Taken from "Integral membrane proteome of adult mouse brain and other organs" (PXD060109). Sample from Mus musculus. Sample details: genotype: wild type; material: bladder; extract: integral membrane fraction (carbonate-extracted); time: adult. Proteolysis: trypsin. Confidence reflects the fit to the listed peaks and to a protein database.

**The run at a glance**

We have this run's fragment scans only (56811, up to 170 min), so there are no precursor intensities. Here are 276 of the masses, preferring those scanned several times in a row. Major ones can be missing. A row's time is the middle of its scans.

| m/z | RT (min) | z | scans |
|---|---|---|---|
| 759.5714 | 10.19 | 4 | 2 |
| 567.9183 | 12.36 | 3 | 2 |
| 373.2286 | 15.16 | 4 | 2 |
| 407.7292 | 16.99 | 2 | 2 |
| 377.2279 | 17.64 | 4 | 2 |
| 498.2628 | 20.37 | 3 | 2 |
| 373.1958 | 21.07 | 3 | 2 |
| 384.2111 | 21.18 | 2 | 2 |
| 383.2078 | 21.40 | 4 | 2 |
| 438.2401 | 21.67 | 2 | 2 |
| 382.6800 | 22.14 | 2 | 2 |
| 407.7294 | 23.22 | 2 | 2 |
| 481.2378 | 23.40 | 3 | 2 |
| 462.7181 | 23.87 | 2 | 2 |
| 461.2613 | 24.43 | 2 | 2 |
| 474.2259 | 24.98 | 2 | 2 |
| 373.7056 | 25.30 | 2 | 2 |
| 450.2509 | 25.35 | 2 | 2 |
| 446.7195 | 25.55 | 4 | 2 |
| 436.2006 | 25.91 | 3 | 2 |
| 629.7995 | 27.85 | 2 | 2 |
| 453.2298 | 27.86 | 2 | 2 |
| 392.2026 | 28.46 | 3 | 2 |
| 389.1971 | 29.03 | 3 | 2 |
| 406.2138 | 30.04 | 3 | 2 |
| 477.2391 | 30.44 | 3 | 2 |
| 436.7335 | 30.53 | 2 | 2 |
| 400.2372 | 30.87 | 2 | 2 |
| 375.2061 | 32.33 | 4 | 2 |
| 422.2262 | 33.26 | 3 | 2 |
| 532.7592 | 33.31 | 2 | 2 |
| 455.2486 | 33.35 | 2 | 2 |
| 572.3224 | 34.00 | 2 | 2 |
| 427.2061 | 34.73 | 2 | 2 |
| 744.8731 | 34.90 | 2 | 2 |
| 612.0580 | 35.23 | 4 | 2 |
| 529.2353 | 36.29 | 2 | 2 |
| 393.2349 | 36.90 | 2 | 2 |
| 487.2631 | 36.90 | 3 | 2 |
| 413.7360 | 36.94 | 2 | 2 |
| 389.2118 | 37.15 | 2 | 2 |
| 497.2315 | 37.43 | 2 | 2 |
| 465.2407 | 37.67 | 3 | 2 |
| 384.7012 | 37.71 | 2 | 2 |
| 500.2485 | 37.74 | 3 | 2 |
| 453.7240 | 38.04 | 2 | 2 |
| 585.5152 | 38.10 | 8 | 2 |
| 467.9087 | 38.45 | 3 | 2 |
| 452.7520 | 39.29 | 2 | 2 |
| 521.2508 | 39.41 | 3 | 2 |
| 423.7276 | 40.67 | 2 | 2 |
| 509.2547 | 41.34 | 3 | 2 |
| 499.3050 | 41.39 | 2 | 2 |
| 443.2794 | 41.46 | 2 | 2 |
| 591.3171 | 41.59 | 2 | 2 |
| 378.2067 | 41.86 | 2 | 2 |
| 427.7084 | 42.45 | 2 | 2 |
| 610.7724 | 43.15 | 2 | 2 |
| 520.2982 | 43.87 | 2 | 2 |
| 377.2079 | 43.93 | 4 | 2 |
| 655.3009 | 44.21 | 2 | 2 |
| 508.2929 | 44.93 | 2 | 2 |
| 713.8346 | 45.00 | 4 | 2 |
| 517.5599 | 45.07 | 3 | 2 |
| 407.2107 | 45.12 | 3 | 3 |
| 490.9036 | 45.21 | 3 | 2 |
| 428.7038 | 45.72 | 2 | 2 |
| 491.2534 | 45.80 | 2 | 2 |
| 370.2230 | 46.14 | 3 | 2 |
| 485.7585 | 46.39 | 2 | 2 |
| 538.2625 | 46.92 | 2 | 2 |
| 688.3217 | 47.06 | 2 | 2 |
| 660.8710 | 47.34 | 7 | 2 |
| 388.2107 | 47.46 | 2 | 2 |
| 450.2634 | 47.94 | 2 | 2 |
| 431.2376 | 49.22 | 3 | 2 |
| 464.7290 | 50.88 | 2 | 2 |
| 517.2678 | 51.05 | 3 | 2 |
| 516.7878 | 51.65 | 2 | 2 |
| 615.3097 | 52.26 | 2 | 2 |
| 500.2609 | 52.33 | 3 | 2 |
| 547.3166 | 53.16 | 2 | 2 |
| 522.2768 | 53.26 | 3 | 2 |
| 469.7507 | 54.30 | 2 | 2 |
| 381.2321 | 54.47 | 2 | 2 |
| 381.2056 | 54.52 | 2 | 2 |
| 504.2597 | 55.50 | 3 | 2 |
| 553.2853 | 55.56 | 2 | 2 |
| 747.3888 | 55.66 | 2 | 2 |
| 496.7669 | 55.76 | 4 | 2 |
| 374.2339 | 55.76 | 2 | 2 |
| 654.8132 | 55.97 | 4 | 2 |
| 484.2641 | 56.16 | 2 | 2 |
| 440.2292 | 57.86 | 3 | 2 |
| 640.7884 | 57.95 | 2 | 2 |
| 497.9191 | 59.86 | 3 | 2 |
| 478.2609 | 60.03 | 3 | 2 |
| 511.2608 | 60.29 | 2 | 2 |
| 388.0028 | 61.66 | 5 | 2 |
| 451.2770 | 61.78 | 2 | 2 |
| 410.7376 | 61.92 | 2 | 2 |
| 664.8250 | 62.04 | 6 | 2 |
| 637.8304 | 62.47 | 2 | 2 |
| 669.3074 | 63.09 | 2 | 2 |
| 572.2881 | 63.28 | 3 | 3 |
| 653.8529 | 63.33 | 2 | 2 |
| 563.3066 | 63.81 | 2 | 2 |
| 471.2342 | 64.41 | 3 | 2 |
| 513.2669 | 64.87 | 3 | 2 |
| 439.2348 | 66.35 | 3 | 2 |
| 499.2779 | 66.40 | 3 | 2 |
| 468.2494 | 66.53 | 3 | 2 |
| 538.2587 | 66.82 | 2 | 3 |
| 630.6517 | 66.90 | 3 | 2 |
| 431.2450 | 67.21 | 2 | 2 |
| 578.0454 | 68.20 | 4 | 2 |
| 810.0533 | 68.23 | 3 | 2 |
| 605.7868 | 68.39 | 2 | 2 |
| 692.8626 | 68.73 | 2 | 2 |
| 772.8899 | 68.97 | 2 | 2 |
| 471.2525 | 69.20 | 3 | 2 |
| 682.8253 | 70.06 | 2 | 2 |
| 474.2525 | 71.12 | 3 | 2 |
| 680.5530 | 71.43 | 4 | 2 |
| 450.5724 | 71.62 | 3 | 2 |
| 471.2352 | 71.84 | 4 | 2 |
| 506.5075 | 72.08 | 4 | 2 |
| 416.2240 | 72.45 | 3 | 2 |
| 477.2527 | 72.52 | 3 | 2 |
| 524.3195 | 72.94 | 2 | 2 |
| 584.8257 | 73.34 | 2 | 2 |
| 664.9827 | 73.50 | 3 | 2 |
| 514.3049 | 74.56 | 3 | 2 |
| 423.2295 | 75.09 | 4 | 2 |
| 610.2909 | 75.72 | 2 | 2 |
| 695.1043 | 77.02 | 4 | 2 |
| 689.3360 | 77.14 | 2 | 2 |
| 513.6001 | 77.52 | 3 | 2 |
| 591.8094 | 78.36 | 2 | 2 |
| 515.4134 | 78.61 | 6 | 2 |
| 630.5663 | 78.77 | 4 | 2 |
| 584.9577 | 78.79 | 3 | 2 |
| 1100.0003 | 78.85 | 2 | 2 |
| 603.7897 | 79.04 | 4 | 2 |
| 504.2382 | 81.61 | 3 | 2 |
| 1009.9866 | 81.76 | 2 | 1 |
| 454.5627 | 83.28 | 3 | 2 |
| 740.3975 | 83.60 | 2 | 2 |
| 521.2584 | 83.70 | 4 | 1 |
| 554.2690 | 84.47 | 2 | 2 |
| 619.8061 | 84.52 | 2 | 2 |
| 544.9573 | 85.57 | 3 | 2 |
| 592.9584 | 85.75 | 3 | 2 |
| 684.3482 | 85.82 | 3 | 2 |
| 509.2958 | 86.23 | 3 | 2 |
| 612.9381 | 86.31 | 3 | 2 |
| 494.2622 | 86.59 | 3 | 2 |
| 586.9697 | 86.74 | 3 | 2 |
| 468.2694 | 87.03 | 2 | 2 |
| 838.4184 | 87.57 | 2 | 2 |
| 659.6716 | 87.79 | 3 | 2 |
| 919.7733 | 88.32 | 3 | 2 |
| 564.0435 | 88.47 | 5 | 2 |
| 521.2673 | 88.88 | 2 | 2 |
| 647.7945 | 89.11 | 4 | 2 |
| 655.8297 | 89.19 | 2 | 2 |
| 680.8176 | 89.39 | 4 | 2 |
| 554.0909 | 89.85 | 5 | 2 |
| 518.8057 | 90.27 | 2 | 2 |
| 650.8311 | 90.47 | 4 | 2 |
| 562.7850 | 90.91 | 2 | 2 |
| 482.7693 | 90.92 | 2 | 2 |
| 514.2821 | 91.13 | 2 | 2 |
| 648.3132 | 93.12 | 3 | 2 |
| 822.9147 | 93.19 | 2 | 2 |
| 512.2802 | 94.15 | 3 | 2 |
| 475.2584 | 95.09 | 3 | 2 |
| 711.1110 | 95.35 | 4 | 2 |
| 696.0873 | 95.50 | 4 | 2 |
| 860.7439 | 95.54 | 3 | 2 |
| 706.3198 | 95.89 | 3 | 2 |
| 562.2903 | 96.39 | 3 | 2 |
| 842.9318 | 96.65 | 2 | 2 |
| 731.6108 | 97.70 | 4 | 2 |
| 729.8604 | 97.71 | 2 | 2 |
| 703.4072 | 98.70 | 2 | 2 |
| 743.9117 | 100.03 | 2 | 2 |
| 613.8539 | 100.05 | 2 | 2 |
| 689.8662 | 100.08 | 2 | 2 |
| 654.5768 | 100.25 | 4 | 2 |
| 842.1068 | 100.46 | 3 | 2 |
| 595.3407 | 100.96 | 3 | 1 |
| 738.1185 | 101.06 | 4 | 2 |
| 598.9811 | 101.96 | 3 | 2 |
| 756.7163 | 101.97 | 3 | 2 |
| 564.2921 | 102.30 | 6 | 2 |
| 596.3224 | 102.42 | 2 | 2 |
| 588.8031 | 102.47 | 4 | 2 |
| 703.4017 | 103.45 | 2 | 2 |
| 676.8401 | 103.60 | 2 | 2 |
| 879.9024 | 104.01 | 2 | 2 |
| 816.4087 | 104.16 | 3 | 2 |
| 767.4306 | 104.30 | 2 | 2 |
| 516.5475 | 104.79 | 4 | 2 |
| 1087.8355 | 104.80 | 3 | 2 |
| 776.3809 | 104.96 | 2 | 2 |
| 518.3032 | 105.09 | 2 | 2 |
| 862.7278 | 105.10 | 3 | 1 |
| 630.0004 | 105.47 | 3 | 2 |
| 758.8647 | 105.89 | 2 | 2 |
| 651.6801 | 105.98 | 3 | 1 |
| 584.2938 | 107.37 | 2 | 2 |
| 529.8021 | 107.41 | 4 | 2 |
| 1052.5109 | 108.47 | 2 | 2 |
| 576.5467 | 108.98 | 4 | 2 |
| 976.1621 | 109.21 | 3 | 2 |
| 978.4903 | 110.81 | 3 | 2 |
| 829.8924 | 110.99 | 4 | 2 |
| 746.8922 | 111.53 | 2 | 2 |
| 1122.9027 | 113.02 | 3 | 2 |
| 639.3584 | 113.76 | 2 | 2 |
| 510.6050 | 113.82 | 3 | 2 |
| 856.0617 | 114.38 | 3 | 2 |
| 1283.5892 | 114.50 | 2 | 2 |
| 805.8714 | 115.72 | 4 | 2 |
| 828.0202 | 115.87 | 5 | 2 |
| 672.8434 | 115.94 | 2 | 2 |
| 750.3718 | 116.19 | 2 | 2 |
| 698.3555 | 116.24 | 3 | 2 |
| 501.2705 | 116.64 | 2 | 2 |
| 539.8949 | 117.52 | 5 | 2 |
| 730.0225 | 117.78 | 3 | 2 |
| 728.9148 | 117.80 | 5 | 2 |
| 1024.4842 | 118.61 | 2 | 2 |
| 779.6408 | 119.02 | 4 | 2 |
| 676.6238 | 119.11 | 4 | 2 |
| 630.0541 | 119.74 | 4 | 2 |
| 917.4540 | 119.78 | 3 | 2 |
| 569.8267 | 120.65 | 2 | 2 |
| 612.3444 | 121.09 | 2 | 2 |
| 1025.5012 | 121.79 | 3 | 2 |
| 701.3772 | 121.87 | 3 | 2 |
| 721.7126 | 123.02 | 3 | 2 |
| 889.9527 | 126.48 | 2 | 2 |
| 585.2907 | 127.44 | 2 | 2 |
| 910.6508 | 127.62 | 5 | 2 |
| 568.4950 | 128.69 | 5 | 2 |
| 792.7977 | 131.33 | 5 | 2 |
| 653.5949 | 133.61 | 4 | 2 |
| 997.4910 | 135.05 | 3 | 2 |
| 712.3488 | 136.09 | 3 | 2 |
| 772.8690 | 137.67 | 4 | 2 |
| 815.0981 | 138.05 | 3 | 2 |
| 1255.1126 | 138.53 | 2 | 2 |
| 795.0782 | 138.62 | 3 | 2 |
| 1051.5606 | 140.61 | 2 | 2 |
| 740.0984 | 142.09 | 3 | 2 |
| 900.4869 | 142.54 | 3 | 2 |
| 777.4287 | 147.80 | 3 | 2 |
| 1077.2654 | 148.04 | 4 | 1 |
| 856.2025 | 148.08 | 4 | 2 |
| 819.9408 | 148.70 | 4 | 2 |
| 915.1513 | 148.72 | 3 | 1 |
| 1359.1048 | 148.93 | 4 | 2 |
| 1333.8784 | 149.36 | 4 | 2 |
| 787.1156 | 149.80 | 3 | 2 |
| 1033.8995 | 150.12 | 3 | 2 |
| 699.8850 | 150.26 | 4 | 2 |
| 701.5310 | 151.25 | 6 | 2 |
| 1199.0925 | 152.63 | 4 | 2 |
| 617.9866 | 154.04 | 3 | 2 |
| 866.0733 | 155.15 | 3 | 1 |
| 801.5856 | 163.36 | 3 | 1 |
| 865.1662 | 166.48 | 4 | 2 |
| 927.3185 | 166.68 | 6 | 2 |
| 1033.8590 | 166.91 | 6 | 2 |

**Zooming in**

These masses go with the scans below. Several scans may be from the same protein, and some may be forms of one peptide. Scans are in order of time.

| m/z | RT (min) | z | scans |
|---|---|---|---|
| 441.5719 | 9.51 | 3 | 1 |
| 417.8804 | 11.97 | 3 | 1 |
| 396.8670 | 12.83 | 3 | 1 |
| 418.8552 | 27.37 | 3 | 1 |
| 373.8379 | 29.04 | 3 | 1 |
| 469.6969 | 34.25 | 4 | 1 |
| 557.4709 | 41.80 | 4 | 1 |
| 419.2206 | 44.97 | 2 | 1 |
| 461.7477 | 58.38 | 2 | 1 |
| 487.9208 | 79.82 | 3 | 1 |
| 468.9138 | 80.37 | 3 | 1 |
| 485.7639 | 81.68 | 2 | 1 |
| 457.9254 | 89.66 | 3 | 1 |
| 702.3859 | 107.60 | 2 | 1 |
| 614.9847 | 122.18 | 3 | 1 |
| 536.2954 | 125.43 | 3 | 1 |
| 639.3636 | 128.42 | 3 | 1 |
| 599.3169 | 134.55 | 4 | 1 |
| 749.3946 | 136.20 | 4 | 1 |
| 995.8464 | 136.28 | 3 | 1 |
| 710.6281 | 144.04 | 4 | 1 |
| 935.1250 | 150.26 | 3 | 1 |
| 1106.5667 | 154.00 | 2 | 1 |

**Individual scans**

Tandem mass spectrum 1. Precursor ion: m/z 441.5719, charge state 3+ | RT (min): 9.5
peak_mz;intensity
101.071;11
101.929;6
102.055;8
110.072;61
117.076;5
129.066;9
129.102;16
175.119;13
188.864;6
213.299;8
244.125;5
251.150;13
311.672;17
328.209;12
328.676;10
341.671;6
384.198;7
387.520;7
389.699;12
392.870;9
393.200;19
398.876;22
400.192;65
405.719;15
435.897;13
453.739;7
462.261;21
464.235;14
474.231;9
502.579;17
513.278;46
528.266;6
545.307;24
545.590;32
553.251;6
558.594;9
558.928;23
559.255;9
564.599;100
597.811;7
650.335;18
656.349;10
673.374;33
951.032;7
Proposed peptides:
1. RQDLHQQNRK, probability 0.99
Source protein: Epithelial membrane protein 2 (Emp2, O88662)
Peak annotations:
101.071 → Q immonium
110.072 → H immonium
129.102 → y1-H2O
251.150 → internal-LH
328.676 → y5-NH3(2+)
389.699 → b6(2+)
400.192 → b3
405.719 → y6(2+)
435.897 → precursor-NH3(3+)
462.261 → y7(2+)
513.278 → b4
545.307 → y4
650.335 → b5
656.349 → y5-NH3
673.374 → y5

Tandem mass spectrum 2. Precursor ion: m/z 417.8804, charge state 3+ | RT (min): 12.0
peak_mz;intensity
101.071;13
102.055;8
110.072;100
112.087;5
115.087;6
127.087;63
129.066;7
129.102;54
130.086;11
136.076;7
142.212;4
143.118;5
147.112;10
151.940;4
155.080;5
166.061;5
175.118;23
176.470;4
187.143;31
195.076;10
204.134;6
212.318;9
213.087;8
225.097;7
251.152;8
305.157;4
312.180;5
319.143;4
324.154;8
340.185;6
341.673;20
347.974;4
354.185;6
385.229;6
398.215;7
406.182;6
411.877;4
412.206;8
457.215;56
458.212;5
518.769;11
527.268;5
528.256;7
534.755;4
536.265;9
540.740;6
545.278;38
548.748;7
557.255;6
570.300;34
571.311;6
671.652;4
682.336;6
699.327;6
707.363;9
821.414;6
Proposed peptides:
1. RQD[Carbamidomethyl]LHQQNR, probability 0.25
2. [Carbamidomethyl]-RQDLHQQNR, probability 0.25
Source protein: Epithelial membrane protein 2 (Emp2, O88662), if the peptide is right
Peak annotations (top candidate):
101.071 → Q immonium
110.072 → H immonium
112.087 → R-NH3 immonium
175.118 → y1
251.152 → internal-LH
341.673 → y5(2+)
354.185 → b5(2+)
398.215 → y6(2+)
411.877 → precursor-H2O(3+)
412.206 → precursor-NH3(3+)
457.215 → b3
527.268 → y4-H2O
528.256 → y4-NH3
545.278 → y4
570.300 → b4
682.336 → y5
707.363 → b5

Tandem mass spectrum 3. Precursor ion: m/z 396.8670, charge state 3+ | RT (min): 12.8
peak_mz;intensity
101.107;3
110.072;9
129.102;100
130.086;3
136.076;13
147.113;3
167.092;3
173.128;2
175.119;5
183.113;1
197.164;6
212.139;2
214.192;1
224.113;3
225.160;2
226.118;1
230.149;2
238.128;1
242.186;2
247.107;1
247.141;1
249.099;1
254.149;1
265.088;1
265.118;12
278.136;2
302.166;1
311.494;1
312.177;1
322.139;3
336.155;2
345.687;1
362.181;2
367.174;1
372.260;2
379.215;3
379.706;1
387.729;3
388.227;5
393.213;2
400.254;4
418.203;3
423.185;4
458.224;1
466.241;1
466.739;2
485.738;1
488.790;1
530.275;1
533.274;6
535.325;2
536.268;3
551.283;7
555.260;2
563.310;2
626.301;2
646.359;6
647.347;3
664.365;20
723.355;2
Proposed peptides:
1. AH[Carbamidomethyl]TVPAHQDR, probability 0.25
2. [Carbamidomethyl]-AHTVPAHQDR, probability 0.10
Source protein: Holocytochrome c-type synthase (Hccs, P53702), if the peptide is right
Peak annotations (top candidate):
110.072 → H immonium
175.119 → y1
238.128 → a2
278.136 → y4(2+)
362.181 → y6(2+)
367.174 → b3
418.203 → y3
466.241 → b4
555.260 → y4
626.301 → y5
723.355 → y6

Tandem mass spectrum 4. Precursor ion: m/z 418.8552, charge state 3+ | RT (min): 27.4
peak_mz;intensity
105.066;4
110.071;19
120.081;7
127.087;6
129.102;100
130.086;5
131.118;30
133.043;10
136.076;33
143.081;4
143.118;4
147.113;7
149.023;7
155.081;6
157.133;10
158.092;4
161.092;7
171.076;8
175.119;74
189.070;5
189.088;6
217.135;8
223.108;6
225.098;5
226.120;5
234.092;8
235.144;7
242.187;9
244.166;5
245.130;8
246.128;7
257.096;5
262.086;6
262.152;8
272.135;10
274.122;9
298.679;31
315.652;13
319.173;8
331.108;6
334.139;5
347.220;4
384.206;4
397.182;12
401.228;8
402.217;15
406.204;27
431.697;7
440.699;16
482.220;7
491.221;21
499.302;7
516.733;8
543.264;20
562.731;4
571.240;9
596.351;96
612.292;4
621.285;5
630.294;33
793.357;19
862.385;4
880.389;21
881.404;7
Proposed peptides:
1. LC[Carbamidomethyl]TSYSHSGSR, probability 0.99
Source protein: Golgi SNAP receptor complex member 1 (Gosr1, O88630)
Peak annotations:
110.071 → H immonium
133.043 → C(cam) immonium
136.076 → Y immonium
158.092 → y1-NH3
161.092 → internal-TS-CO
171.076 → internal-TS-H2O
175.119 → y1
189.088 → internal-TS
225.098 → internal-SH
234.092 → internal-C[Carbamidomethyl]T-CO
246.128 → a2
262.086 → internal-C[Carbamidomethyl]T
262.152 → y2
272.135 → y5(2+)
274.122 → b2
315.652 → y6(2+)
319.173 → y3
397.182 → y7(2+)
406.204 → y4
431.697 → y8-H2O(2+)
440.699 → y8(2+)
482.220 → y9-H2O(2+)
491.221 → y9(2+)
543.264 → y5
562.731 → y10-NH3(2+)
571.240 → y10(2+)
612.292 → y6-H2O
630.294 → y6
793.357 → y7
862.385 → y8-H2O
880.389 → y8

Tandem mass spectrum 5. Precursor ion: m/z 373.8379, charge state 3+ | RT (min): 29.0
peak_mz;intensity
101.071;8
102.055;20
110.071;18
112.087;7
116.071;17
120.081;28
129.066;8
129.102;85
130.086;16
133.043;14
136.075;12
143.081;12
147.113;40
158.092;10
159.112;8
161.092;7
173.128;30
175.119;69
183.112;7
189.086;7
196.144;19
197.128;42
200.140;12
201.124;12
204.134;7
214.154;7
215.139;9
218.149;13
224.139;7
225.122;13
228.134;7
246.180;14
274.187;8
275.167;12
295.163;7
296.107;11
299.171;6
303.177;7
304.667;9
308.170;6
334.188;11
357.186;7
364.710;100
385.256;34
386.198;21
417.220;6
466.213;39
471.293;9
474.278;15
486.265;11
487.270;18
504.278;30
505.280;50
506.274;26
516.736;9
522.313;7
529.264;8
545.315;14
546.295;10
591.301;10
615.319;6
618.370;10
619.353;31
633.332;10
Proposed peptides:
1. STC[Carbamidomethyl]YGGYRR, probability 0.99
Source protein: Fibrillin-1 (Fbn1, Q61554)
Peak annotations:
112.087 → R-NH3 immonium
133.043 → C(cam) immonium
136.075 → Y immonium
158.092 → y1-NH3
161.092 → a2
175.119 → y1
189.086 → b2
304.667 → y5(2+)
386.198 → y6(2+)
466.213 → y7(2+)
516.736 → y8(2+)
591.301 → y5-NH3

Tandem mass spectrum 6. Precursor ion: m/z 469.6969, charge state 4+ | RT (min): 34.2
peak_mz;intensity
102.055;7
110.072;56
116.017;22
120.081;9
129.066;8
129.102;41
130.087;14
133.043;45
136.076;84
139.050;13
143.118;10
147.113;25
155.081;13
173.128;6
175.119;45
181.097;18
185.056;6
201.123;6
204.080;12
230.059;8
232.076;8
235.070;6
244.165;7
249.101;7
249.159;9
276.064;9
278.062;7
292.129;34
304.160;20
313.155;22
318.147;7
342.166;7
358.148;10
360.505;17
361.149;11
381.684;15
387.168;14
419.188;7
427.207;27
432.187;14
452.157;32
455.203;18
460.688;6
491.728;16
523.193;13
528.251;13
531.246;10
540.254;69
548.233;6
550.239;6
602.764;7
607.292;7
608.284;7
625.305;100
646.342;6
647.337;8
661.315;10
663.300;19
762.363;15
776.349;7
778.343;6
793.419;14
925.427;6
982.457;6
Proposed peptides:
1. YQC[Carbamidomethyl]AC[Carbamidomethyl]NPGYHPTHDR, probability 0.99
Source protein: Fibrillin-1 (Fbn1, Q61554)
Peak annotations:
110.072 → H immonium
133.043 → C(cam) immonium
136.076 → Y immonium
155.081 → internal-PG
175.119 → y1
204.080 → internal-C[Carbamidomethyl]A-CO
232.076 → internal-C[Carbamidomethyl]A
292.129 → b2
313.155 → y5(2+)
318.147 → internal-PGY
358.148 → internal-GYH
360.505 → y9(3+)
381.684 → y6(2+)
427.207 → y3
432.187 → internal-NPGY
452.157 → b3
455.203 → internal-PGYH
491.728 → y8(2+)
523.193 → b4
528.251 → y4
531.246 → y9-H2O(2+)
540.254 → y9(2+)
607.292 → y5-H2O
608.284 → y5-NH3
625.305 → y5
762.363 → y6
925.427 → y7
982.457 → y8

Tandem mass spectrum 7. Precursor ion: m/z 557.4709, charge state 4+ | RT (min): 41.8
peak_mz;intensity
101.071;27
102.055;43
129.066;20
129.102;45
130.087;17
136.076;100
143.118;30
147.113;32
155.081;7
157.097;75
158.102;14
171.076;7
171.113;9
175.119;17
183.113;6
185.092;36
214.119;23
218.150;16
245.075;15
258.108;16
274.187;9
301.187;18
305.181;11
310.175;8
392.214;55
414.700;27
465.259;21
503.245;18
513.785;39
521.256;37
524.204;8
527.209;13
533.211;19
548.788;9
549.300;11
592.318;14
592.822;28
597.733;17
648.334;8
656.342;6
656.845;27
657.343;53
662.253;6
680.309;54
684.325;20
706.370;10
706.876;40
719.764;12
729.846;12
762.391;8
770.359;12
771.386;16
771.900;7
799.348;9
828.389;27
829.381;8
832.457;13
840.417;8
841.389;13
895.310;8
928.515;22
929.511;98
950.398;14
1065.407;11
Proposed peptides:
1. GLGEH[Carbamidomethyl]EMDEDEEDYESSAK, probability 0.15
2. GLGEHE[Carbamidomethyl]MDEDEEDYESSAK, probability 0.05
3. GLGE[Carbamidomethyl]HEMDEDEEDYESSAK, probability 0.05
4. [Carbamidomethyl]-GLGEHEMDEDEEDYESSAK, probability 0.05
Source protein: Leucyl-cystinyl aminopeptidase (Lnpep, Q8C129), if the peptide is right
Peak annotations (top candidate):
102.055 → E immonium
129.102 → y1-H2O
130.087 → y1-NH3
136.076 → Y immonium
143.118 → a2
147.113 → y1
171.113 → b2
218.150 → y2
305.181 → y3
392.214 → y4
503.245 → y5-H2O
521.256 → y5
680.309 → b6
684.325 → y6
799.348 → y7

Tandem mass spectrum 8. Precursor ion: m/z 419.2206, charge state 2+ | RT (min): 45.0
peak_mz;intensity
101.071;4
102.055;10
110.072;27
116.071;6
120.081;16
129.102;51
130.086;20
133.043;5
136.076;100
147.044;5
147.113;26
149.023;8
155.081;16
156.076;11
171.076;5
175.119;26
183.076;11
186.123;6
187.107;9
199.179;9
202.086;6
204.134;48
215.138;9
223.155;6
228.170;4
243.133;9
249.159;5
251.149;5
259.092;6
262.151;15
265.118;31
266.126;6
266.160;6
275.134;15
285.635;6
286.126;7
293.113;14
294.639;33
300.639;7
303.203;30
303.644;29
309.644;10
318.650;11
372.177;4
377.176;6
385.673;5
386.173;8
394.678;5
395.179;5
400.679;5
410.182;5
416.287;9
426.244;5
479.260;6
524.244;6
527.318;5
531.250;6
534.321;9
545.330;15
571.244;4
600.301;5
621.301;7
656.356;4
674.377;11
Proposed peptides:
1. EEYIVGK, probability 0.99
Source protein: A-kinase anchor protein 1, mitochondrial (Akap1, O08715)
Peak annotations:
102.055 → a1
129.102 → y1-H2O
130.086 → y1-NH3
136.076 → Y immonium
147.113 → y1
186.123 → y2-H2O
187.107 → y2-NH3
204.134 → y2
259.092 → b2
303.203 → y3
416.287 → y4

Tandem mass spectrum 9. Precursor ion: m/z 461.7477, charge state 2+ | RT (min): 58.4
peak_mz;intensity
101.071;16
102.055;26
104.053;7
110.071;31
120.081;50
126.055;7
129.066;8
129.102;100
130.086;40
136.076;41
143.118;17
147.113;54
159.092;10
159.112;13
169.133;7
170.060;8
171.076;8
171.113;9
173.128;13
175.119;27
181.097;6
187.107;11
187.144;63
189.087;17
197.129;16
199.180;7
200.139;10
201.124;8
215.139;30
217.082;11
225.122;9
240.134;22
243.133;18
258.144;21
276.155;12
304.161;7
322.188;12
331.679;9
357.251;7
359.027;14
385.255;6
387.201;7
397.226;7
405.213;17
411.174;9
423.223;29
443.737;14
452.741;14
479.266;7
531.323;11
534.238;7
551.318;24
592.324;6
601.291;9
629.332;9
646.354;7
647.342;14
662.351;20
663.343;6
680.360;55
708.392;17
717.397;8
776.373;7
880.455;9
Proposed peptides:
1. [Formyl]-TIEKFEK, probability 0.75
2. T[Formyl]IEKFEK, probability 0.15
Source protein: Elongation factor 1-alpha 1 (Eef1a1, P10126) (or a close relative)
Peak annotations (top candidate):
102.055 → a1
120.081 → F immonium
129.102 → y1-H2O
130.086 → y1-NH3
147.113 → y1
215.139 → a2
225.122 → b2-H2O
243.133 → b2
258.144 → y2-H2O
276.155 → y2
331.679 → y5-H2O(2+)
397.226 → y6(2+)
405.213 → y3-H2O
423.223 → y3
452.741 → precursor-H2O(2+)
551.318 → y4
629.332 → b5-H2O
647.342 → b5
662.351 → y5-H2O
680.360 → y5

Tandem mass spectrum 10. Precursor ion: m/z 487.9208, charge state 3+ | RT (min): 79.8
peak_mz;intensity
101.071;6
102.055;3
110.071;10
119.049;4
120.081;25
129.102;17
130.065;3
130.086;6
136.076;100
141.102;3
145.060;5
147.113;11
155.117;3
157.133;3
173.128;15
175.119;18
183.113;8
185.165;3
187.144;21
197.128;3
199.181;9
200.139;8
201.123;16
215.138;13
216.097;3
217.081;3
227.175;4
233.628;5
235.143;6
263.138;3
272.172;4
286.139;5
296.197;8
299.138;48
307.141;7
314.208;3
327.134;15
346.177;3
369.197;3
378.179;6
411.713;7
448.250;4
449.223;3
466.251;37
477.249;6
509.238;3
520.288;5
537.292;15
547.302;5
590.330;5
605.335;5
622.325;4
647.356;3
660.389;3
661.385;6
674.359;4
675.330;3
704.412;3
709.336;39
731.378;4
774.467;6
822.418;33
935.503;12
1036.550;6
Proposed peptides:
1. YYVTIID[Carbamidomethyl]APGHR, probability 0.75
Source protein: Elongation factor 1-alpha 1 (Eef1a1, P10126), if the peptide is right
Peak annotations:
110.071 → H immonium
136.076 → Y immonium
173.128 → internal-VT-CO
175.119 → y1
183.113 → internal-VT-H2O
187.144 → internal-TI-CO
197.128 → internal-TI-H2O
199.181 → internal-II-CO
201.123 → internal-VT
215.138 → internal-TI
227.175 → internal-II
233.628 → y4(2+)
235.143 → internal-YV-CO
263.138 → internal-YV
286.139 → internal-ID[Carbamidomethyl]
296.197 → internal-VTI-H2O
299.138 → a2
314.208 → internal-VTI
327.134 → b2
369.197 → y3
411.713 → y7(2+)
449.223 → y4-NH3
466.251 → y4
509.238 → b4-H2O
537.292 → y5
622.325 → b5-H2O
709.336 → y6
731.378 → precursor(2+)
822.418 → y7
935.503 → y8
1036.550 → y9

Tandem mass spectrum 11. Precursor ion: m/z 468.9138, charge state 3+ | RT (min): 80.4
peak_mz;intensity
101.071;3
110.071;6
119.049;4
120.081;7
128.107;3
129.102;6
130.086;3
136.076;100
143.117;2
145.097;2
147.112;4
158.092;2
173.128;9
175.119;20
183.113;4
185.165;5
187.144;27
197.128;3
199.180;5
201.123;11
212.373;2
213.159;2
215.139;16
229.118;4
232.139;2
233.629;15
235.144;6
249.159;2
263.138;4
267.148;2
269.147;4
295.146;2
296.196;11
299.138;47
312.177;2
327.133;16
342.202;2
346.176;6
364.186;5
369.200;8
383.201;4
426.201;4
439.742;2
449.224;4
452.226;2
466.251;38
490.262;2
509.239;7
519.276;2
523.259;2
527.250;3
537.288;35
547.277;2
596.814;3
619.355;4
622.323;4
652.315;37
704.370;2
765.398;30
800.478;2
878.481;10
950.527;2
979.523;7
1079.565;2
Proposed peptides:
1. YYVTIIDAPGHR, probability 0.99
Source protein: Elongation factor 1-alpha 1 (Eef1a1, P10126)
Peak annotations:
110.071 → H immonium
136.076 → Y immonium
158.092 → y1-NH3
173.128 → internal-VT-CO
175.119 → y1
183.113 → internal-VT-H2O
187.144 → internal-TI-CO
197.128 → internal-TI-H2O
201.123 → internal-VT
215.139 → internal-TI
229.118 → internal-ID
233.629 → y4(2+)
235.144 → internal-YV-CO
263.138 → internal-YV
269.147 → y5(2+)
299.138 → a2
312.177 → y2
327.133 → b2
342.202 → internal-IID
346.176 → internal-YVT-H2O
364.186 → internal-YVT
369.200 → y3
383.201 → y7(2+)
426.201 → b3
439.742 → y8(2+)
449.224 → y4-NH3
466.251 → y4
509.239 → b4-H2O
527.250 → b4
537.288 → y5
622.323 → b5-H2O
652.315 → y6
765.398 → y7
878.481 → y8
979.523 → y9

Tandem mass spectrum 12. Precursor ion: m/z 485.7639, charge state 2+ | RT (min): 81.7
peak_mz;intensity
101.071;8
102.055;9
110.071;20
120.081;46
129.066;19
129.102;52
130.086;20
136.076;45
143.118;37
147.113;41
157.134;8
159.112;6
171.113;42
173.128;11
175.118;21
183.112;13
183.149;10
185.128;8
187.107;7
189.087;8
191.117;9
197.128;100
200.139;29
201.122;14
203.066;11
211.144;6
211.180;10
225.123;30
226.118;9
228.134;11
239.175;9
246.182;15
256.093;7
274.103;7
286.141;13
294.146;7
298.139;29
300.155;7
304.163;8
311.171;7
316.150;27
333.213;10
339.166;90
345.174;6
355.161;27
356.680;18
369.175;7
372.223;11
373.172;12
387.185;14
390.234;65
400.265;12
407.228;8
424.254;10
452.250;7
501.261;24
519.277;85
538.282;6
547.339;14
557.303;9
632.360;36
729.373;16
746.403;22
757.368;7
Proposed peptides:
1. [Gln->pyro-Glu]-QINLEGSVK, probability 0.99
Source protein: Caveolae-associated protein 2 (Cavin2, Q63918)
Peak annotations:
101.071 → Q immonium
102.055 → E immonium
129.102 → y1-H2O
130.086 → y1-NH3
147.113 → y1
187.107 → y4-NH3(2+)
197.128 → a2
200.139 → internal-IN-CO
225.123 → b2
228.134 → internal-IN
246.182 → y2
256.093 → internal-EGS-H2O
274.103 → internal-EGS
300.155 → internal-LEG
311.171 → a3
333.213 → y3
339.166 → b3
372.223 → y4-H2O
373.172 → internal-EGSV
387.185 → internal-LEGS
390.234 → y4
424.254 → a4
452.250 → b4
501.261 → y5-H2O
519.277 → y5
632.360 → y6
729.373 → y7-NH3
746.403 → y7

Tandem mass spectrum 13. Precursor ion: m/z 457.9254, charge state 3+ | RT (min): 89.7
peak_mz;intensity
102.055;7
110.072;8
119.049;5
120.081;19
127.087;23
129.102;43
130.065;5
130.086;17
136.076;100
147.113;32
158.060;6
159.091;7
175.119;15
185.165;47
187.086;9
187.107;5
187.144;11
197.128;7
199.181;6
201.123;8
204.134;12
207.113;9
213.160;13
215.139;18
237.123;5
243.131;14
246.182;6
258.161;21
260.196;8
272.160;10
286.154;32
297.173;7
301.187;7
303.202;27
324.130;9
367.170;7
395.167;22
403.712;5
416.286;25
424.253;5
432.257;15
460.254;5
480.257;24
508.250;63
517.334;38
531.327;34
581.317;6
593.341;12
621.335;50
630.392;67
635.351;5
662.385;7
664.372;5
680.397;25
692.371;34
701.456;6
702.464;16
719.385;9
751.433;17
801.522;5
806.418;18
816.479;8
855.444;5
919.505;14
Proposed peptides:
1. [Carbamidomethyl]-EHALLAYTLGVK, probability 0.50
2. EH[Carbamidomethyl]ALLAYTLGVK, probability 0.20
3. E[Carbamidomethyl]HALLAYTLGVK, probability 0.05
Source protein: Elongation factor 1-alpha 1 (Eef1a1, P10126) (or a close relative), if the peptide is right
Peak annotations (top candidate):
102.055 → E immonium
110.072 → H immonium
129.102 → y1-H2O
130.086 → y1-NH3
136.076 → Y immonium
147.113 → y1
187.144 → internal-TL-CO
197.128 → internal-TL-H2O
215.139 → internal-TL
246.182 → y2
272.160 → internal-TLG
303.202 → y3
324.130 → b2
367.170 → a3
395.167 → b3
416.286 → y4
424.253 → y8-NH3(2+)
480.257 → a4
508.250 → b4
517.334 → y5
593.341 → a5
621.335 → b5
662.385 → y6-H2O
664.372 → a6
680.397 → y6
692.371 → b6
751.433 → y7

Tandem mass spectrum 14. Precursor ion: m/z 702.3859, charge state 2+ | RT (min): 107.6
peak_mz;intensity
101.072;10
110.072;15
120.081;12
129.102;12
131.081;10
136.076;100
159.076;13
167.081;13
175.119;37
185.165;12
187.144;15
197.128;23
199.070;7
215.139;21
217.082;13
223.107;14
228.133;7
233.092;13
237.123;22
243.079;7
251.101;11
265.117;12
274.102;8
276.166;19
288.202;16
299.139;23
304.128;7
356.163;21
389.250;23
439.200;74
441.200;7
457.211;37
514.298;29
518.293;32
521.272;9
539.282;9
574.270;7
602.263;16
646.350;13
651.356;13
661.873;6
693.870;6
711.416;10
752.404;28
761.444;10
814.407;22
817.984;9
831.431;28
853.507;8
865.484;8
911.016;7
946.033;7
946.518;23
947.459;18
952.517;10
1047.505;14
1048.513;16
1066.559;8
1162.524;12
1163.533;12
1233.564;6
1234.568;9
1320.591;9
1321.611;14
Proposed peptides:
1. [Gln->pyro-Glu]-QLLNSITHPEIR, probability 0.99
Source protein: Dephospho-CoA kinase domain-containing protein (Dcakd, Q8BHC4)
Peak annotations:
101.072 → Q immonium
110.072 → H immonium
175.119 → y1
197.128 → a2
288.202 → y2
514.298 → y4
521.272 → b5-H2O
539.282 → b5
651.356 → y5
693.870 → precursor-NH3(2+)
752.404 → y6
865.484 → y7
952.517 → y8
1066.559 → y9

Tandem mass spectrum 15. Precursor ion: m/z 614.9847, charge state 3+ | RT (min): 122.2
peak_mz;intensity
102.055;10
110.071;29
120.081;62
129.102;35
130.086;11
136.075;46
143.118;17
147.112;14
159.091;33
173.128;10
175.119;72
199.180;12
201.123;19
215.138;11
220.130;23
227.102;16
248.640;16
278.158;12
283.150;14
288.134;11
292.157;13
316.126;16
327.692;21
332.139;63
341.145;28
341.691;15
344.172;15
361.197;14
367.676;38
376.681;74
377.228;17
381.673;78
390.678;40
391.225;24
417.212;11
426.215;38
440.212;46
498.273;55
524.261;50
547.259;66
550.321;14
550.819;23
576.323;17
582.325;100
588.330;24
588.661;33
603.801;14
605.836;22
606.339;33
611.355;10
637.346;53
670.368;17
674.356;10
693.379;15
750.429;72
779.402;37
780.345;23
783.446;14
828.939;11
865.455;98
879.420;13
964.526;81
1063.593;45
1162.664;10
Proposed peptides:
1. RRGS[Phospho]GSVVVDLLYWR, probability 0.95
Source protein: Isoform B of Reticulon-4 (Rtn4, Q99P72-5)
Peak annotations:
136.075 → Y immonium
159.091 → W immonium
175.119 → y1
220.130 → b4-H3PO4(2+)
248.640 → b5-H3PO4(2+)
292.157 → b6-H3PO4(2+)
332.139 → b6-H2O(2+)
341.145 → b6(2+)
341.691 → b7-H3PO4(2+)
344.172 → y2-NH3
361.197 → y2
381.673 → b7-H2O(2+)
390.678 → b7(2+)
391.225 → b8-H3PO4(2+)
440.212 → b8(2+)
498.273 → b10-H3PO4(2+)
524.261 → y3
547.259 → b10(2+)
582.325 → precursor-H3PO4(3+)
603.801 → b11(2+)
611.355 → b12-H3PO4(2+)
637.346 → y4
750.429 → y5
780.345 → b7
865.455 → y6
879.420 → b8
964.526 → y7
1063.593 → y8
1162.664 → y9

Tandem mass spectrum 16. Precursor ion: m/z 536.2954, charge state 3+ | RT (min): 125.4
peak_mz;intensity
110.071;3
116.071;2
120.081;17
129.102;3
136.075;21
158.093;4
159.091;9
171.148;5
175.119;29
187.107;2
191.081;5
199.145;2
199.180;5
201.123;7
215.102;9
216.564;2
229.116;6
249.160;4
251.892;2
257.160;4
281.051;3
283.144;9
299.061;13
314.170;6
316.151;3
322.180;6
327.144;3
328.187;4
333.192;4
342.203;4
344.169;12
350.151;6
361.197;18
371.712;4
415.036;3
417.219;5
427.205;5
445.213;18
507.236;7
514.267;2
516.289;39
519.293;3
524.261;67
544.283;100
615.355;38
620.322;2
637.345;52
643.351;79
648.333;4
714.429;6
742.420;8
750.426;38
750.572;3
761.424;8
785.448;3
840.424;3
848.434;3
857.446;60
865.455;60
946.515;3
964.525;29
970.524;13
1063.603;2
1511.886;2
Relative to scan 15, the neutral mass is about 236.07 Da lighter. Shared peaks include scan 15's y1, y2, y3, y4, y5, y6 and y7. Shifted by that mass, divided by the ion's charge: that scan's b7 to 544.283 (b6 here), b8 to 643.351 (b7 here), b8(2+) to 322.180 (b7(2+) here).
Proposed peptides:
1. RGSGSVVVDLLYWR, probability 0.99
Source protein: Isoform B of Reticulon-4 (Rtn4, Q99P72-5)
Peak annotations:
136.075 → Y immonium
158.093 → y1-NH3
159.091 → W immonium
171.148 → internal-VV-CO
175.119 → y1
187.107 → internal-SV
199.145 → internal-VV
201.123 → internal-DL-CO
215.102 → internal-VD
229.116 → internal-DL
314.170 → internal-VVD
322.180 → b7(2+)
328.187 → internal-VDL
342.203 → internal-DLL
344.169 → y2-NH3
350.151 → internal-YW
361.197 → y2
371.712 → b8(2+)
417.219 → a5
427.205 → b5-H2O
445.213 → b5
507.236 → y3-NH3
516.289 → a6
524.261 → y3
544.283 → b6
615.355 → a7
620.322 → y4-NH3
637.345 → y4
643.351 → b7
714.429 → a8
742.420 → b8
750.426 → y5
840.424 → b9-NH3
848.434 → y6-NH3
857.446 → b9
865.455 → y6
946.515 → y7-H2O
964.525 → y7
970.524 → b10

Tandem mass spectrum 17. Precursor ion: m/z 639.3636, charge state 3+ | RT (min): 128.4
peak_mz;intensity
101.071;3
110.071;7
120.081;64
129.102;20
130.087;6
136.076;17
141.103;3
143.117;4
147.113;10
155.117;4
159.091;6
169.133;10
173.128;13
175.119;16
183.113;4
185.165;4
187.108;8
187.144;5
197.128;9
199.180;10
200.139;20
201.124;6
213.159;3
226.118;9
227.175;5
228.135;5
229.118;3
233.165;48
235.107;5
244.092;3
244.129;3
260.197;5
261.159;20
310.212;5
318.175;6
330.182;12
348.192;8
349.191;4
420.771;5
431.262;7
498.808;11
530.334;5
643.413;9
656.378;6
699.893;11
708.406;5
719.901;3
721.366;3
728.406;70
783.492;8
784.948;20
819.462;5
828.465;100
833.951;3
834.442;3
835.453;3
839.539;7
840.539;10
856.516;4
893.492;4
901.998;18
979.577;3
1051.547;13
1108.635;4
Proposed peptides:
1. LFSIGSSVEGRPLWVLR, probability 0.99
Source protein: Carboxypeptidase D (Cpd, O89001)
Peak annotations:
120.081 → F immonium
159.091 → W immonium
173.128 → internal-SI-CO
175.119 → y1
183.113 → internal-SI-H2O
185.165 → internal-VL-CO
187.108 → internal-SV
201.124 → internal-SI
213.159 → internal-VL
229.118 → internal-VE
233.165 → a2
235.107 → internal-FS
261.159 → b2
330.182 → b3-H2O
348.192 → b3
498.808 → y8(2+)
656.378 → y11(2+)
699.893 → y12(2+)
728.406 → y13(2+)
783.492 → y6
784.948 → y14(2+)
819.462 → y15-H2O(2+)
828.465 → y15(2+)
893.492 → y16-NH3(2+)
901.998 → y16(2+)
979.577 → y8-NH3
1108.635 → y9-NH3
Apparently also in the isolation window: NELHNLLDKPQLQGIPVLVLGNK/4 at m/z 638.87, with y1 147.113, b2 244.092, y3 318.175, y4 431.262, y6 643.413, b6 721.366, b7 834.442, y8 839.539

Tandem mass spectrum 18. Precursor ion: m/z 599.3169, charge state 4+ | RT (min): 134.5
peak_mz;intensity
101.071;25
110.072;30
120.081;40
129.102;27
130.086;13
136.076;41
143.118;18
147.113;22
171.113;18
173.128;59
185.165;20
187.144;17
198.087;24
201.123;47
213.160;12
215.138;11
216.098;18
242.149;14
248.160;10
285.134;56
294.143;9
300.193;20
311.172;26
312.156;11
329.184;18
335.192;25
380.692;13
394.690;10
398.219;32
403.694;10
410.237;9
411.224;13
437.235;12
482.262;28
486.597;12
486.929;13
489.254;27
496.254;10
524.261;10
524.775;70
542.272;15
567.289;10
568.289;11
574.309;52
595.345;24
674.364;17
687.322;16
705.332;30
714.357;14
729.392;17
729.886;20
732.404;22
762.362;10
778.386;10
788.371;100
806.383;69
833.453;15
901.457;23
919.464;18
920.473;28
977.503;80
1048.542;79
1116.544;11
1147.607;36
Proposed peptides:
1. FHLGSYTIQSIVAGSTHLFSTK, probability 0.99
Source protein: Leucyl-cystinyl aminopeptidase (Lnpep, Q8C129)
Peak annotations:
101.071 → Q immonium
110.072 → H immonium
120.081 → F immonium
129.102 → y1-H2O
130.086 → y1-NH3
136.076 → Y immonium
143.118 → internal-LG-CO
147.113 → y1
171.113 → internal-LG
173.128 → internal-SI-CO
185.165 → internal-IV-CO
187.144 → internal-TI-CO
198.087 → internal-QS-H2O
201.123 → internal-SI
213.160 → internal-IV
215.138 → internal-TI
216.098 → internal-QS
242.149 → internal-IQ
248.160 → y2
285.134 → b2
300.193 → internal-SIV
311.172 → internal-IQS-H2O
329.184 → internal-IQS
335.192 → y3
394.690 → b7-H2O(2+)
398.219 → b3
403.694 → b7(2+)
482.262 → y4
489.254 → y9(2+)
524.261 → b9(2+)
524.775 → y10(2+)
542.272 → b5
574.309 → y11(2+)
595.345 → y5
674.364 → y13(2+)
687.322 → b6-H2O
705.332 → b6
729.392 → y14-H2O(2+)
729.886 → y14-NH3(2+)
732.404 → y6
778.386 → a7
788.371 → b7-H2O
806.383 → b7
833.453 → y7
901.457 → b8-H2O
919.464 → b8
977.503 → y9
1048.542 → y10
1116.544 → b10-H2O
1147.607 → y11

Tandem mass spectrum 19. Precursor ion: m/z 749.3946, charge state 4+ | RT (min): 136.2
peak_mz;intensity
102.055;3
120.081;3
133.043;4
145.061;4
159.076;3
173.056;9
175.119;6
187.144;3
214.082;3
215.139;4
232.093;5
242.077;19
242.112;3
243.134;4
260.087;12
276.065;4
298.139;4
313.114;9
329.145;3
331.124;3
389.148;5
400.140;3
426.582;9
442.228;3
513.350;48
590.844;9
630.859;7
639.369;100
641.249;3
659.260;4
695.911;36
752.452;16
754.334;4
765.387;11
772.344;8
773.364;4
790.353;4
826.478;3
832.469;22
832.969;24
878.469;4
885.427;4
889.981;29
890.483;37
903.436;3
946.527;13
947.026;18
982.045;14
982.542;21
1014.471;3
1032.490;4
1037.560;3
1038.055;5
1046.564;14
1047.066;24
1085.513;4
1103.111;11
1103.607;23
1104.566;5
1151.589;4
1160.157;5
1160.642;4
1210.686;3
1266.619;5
Proposed peptides:
1. DGSASGTTLLEALDC[Carbamidomethyl]ILPPTRPTDKPLR, probability 0.99
Source protein: Elongation factor 1-alpha 1 (Eef1a1, P10126)
Peak annotations:
102.055 → E immonium
133.043 → C(cam) immonium
145.061 → a2
159.076 → internal-SA
173.056 → b2
175.119 → y1
187.144 → internal-TL-CO
215.139 → internal-TL
232.093 → a3
242.077 → b3-H2O
243.134 → internal-LE
260.087 → b3
276.065 → internal-DC[Carbamidomethyl]
313.114 → b4-H2O
331.124 → b4
389.148 → internal-LDC[Carbamidomethyl]
426.582 → y11(3+)
442.228 → internal-PTDK
513.350 → y4
590.844 → y10(2+)
630.859 → y11-NH3(2+)
639.369 → y11(2+)
659.260 → b8-H2O
695.911 → y12(2+)
752.452 → y13(2+)
772.344 → b9-H2O
790.353 → b9
826.478 → y7
832.469 → y14(2+)
832.969 → y14(2+) iso1
885.427 → b10-H2O
889.981 → y15(2+)
890.483 → y15(2+) iso1
903.436 → b10
946.527 → y16(2+)
947.026 → y16(2+) iso1
982.045 → y17(2+)
982.542 → y17(2+) iso1
1014.471 → b11-H2O
1032.490 → b11
1037.560 → y18-H2O(2+)
1038.055 → y18-NH3(2+)
1046.564 → y18(2+)
1047.066 → y18(2+) iso1
1085.513 → b12-H2O
1103.111 → y19(2+)
1103.607 → y19(2+) iso1

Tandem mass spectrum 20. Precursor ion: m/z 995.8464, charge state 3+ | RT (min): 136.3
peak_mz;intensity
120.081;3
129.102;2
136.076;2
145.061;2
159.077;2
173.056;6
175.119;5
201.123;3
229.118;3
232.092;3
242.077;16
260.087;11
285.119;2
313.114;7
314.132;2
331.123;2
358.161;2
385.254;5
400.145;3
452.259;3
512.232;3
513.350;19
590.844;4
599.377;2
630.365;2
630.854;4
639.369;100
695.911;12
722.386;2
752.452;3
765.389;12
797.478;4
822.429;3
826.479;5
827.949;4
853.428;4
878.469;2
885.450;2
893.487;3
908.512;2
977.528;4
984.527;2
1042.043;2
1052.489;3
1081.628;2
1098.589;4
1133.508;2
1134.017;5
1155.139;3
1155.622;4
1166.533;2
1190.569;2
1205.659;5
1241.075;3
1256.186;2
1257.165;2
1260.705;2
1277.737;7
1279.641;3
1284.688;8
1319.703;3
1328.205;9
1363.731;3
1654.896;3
Compared with scan 19, this peptide measures about 9.03 Da lighter. The peaks in common include that scan's b4, y1, y4, y7, y10(2+), y11(2+), y12(2+) and y13(2+). Shifted by that mass, divided by the ion's charge: scan 19's y14(2+) to 827.949, y17(2+) to 977.528, y18(2+) to 1042.043, y19(2+) to 1098.589.
Proposed peptides:
1. DGSASGTTLLEALDC[Trioxidation]ILPPTRPTDKPLR, probability 0.90
Source protein: Elongation factor 1-alpha 1 (Eef1a1, P10126)
Peak annotations:
145.061 → a2
159.077 → internal-SA
173.056 → b2
175.119 → y1
201.123 → internal-LD-CO
229.118 → internal-LD
232.092 → a3
242.077 → b3-H2O
260.087 → b3
313.114 → b4-H2O
331.123 → b4
385.254 → y3
400.145 → b5-H2O
452.259 → internal-PPTR
513.350 → y4
590.844 → y10(2+)
630.365 → y11-H2O(2+)
630.854 → y11-NH3(2+)
639.369 → y11(2+)
695.911 → y12(2+)
752.452 → y13(2+)
826.479 → y7
827.949 → y14(2+)
977.528 → y17(2+)
1042.043 → y18(2+)
1098.589 → y19(2+)
1155.139 → y20(2+)
1205.659 → y21(2+)
1256.186 → y22(2+)
1260.705 → y11-NH3
1277.737 → y11
1284.688 → y23(2+)
1319.703 → y24-NH3(2+)
1328.205 → y24(2+)
1363.731 → y25(2+)
1654.896 → y14

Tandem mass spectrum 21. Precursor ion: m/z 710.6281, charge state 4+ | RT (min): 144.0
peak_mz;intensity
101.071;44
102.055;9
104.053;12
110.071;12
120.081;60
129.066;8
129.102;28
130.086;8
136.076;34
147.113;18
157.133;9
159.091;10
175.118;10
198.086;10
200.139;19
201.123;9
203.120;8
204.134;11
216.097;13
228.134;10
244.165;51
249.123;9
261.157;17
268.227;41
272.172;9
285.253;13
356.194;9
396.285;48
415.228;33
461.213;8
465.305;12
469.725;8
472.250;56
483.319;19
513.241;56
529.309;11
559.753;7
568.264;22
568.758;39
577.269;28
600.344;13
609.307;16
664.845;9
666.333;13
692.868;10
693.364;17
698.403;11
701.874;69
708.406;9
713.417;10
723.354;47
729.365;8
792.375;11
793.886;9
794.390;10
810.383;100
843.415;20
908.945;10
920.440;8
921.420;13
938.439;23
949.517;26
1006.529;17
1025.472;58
Proposed peptides:
1. NIQLGSLIALMVEEGEDWKQVEIPK, probability 0.90
Source protein: Pyruvate dehydrogenase protein X component, mitochondrial (Pdhx, Q8BKZ9)
Peak annotations:
101.071 → Q immonium
102.055 → E immonium
104.053 → M immonium
129.102 → y1-H2O
130.086 → y1-NH3
147.113 → y1
159.091 → W immonium
200.139 → a2
228.134 → b2
244.165 → y2
356.194 → b3
664.845 → y11(2+)
708.406 → b7-H2O
713.417 → y6
729.365 → y12(2+)
793.886 → y13(2+)
794.390 → y13(2+) iso1
843.415 → y14(2+)
908.945 → y15(2+)

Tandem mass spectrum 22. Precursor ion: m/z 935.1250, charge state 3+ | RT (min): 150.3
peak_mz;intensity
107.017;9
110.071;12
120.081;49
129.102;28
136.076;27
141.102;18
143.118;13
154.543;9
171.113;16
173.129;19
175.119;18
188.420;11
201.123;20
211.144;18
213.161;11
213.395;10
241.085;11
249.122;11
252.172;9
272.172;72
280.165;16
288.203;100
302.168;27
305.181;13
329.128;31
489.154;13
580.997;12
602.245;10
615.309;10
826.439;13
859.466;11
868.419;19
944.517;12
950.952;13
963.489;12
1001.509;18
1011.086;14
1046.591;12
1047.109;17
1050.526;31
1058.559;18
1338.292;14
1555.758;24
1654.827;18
Proposed peptides:
1. VTPAC[Carbamidomethyl]C[Carbamidomethyl]ITFVVYENVSHFLYDLR, probability 0.90
Source protein: Solute carrier family 25 member 32 (Slc25a32, Q8BMG8)
Peak annotations:
110.071 → H immonium
120.081 → F immonium
136.076 → Y immonium
173.129 → a2
175.119 → y1
201.123 → b2
249.122 → internal-TF
280.165 → b3-H2O
288.203 → y2
329.128 → internal-PAC[Carbamidomethyl]
602.245 → internal-PAC[Carbamidomethyl]C[Carbamidomethyl]I
826.439 → y6
868.419 → y21(3+)
963.489 → y7
1001.509 → y16(2+)
1050.526 → y8
1555.758 → y12
1654.827 → y13

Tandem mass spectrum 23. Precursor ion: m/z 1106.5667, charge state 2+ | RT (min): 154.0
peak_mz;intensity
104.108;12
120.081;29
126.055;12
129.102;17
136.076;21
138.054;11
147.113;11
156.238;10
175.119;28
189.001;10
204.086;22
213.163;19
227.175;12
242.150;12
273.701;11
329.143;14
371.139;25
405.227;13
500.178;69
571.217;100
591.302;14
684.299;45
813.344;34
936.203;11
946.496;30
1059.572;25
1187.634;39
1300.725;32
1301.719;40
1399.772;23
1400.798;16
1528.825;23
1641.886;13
Proposed peptides:
1. C[Carbamidomethyl]VQ[Ammonia-loss]EALEVIQLNIQWMVR, probability 0.75
Source protein: Leucyl-cystinyl aminopeptidase (Lnpep, Q8C129), if the peptide is right
Peak annotations:
175.119 → y1
242.150 → internal-IQ
371.139 → b3
405.227 → y3
500.178 → b4
571.217 → b5
591.302 → y4
684.299 → b6
813.344 → b7
946.496 → y7
1059.572 → y8
1187.634 → y9
1300.725 → y10
1301.719 → y10 iso1
1399.772 → y11
1528.825 → y12
1641.886 → y13

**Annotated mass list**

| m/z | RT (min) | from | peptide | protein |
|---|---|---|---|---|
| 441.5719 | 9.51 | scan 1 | RQDLHQQNRK | Emp2 |
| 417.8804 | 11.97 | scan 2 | RQD[Carbamidomethyl]LHQQNR (only a guess) | Emp2, if the peptide is right |
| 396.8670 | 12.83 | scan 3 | AH[Carbamidomethyl]TVPAHQDR (only a guess) | Hccs, if the peptide is right |
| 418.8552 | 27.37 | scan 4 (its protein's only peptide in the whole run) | LC[Carbamidomethyl]TSYSHSGSR | Gosr1 (rests on one peptide) |
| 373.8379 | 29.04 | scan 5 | STC[Carbamidomethyl]YGGYRR | Fbn1 |
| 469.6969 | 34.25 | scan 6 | YQC[Carbamidomethyl]AC[Carbamidomethyl]NPGYHPTHDR | Fbn1 |
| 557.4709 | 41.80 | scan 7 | GLGEH[Carbamidomethyl]EMDEDEEDYESSAK (only a guess) | Lnpep, if the peptide is right |
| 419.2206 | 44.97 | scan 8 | EEYIVGK | Akap1 |
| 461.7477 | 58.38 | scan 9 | [Formyl]-TIEKFEK (site uncertain) | Eef1a1 (or a close relative) |
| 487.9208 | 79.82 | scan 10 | YYVTIID[Carbamidomethyl]APGHR (uncertain) | Eef1a1, if the peptide is right |
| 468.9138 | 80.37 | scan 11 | YYVTIIDAPGHR | Eef1a1 |
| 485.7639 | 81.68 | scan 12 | [Gln->pyro-Glu]-QINLEGSVK | Cavin2 |
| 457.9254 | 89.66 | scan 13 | [Carbamidomethyl]-EHALLAYTLGVK (uncertain) | Eef1a1 (or a close relative), if the peptide is right |
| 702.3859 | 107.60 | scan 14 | [Gln->pyro-Glu]-QLLNSITHPEIR | Dcakd |
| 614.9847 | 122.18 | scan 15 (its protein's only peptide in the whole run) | RRGS[Phospho]GSVVVDLLYWR | Rtn4 (rests on one peptide) |
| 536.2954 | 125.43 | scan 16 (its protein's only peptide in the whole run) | RGSGSVVVDLLYWR | Rtn4 (rests on one peptide) |
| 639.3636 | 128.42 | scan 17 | LFSIGSSVEGRPLWVLR | Cpd |
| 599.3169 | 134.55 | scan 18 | FHLGSYTIQSIVAGSTHLFSTK | Lnpep |
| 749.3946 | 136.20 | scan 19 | DGSASGTTLLEALDC[Carbamidomethyl]ILPPTRPTDKPLR | Eef1a1 |
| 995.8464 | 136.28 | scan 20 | DGSASGTTLLEALDC[Trioxidation]ILPPTRPTDKPLR | Eef1a1 |
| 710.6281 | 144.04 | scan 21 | NIQLGSLIALMVEEGEDWKQVEIPK | Pdhx |
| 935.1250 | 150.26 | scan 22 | VTPAC[Carbamidomethyl]C[Carbamidomethyl]ITFVVYENVSHFLYDLR | Slc25a32 |
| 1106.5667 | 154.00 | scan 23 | C[Carbamidomethyl]VQ[Ammonia-loss]EALEVIQLNIQWMVR (uncertain) | Lnpep, if the peptide is right |

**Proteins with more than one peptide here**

- Scans 5 and 6: 2 peptides of Fibrillin-1 (Fbn1, Q61554). These scans cover residues 661-669 and 1180-1194 of its 2873 residues.
- Scans 9, 11, 19 and 20: 3 peptides of Elongation factor 1-alpha 1 (Eef1a1, P10126). These scans cover residues 38-44, 85-96 and 220-247 of its 462 residues. 1 of the peptides could also come from a close relative. Scans 10 and 13 may belong here too.
- Scans 15 and 16: 2 peptides of Isoform B of Reticulon-4 (Rtn4, Q99P72-5). These scans cover residues 162-176 of its 356 residues.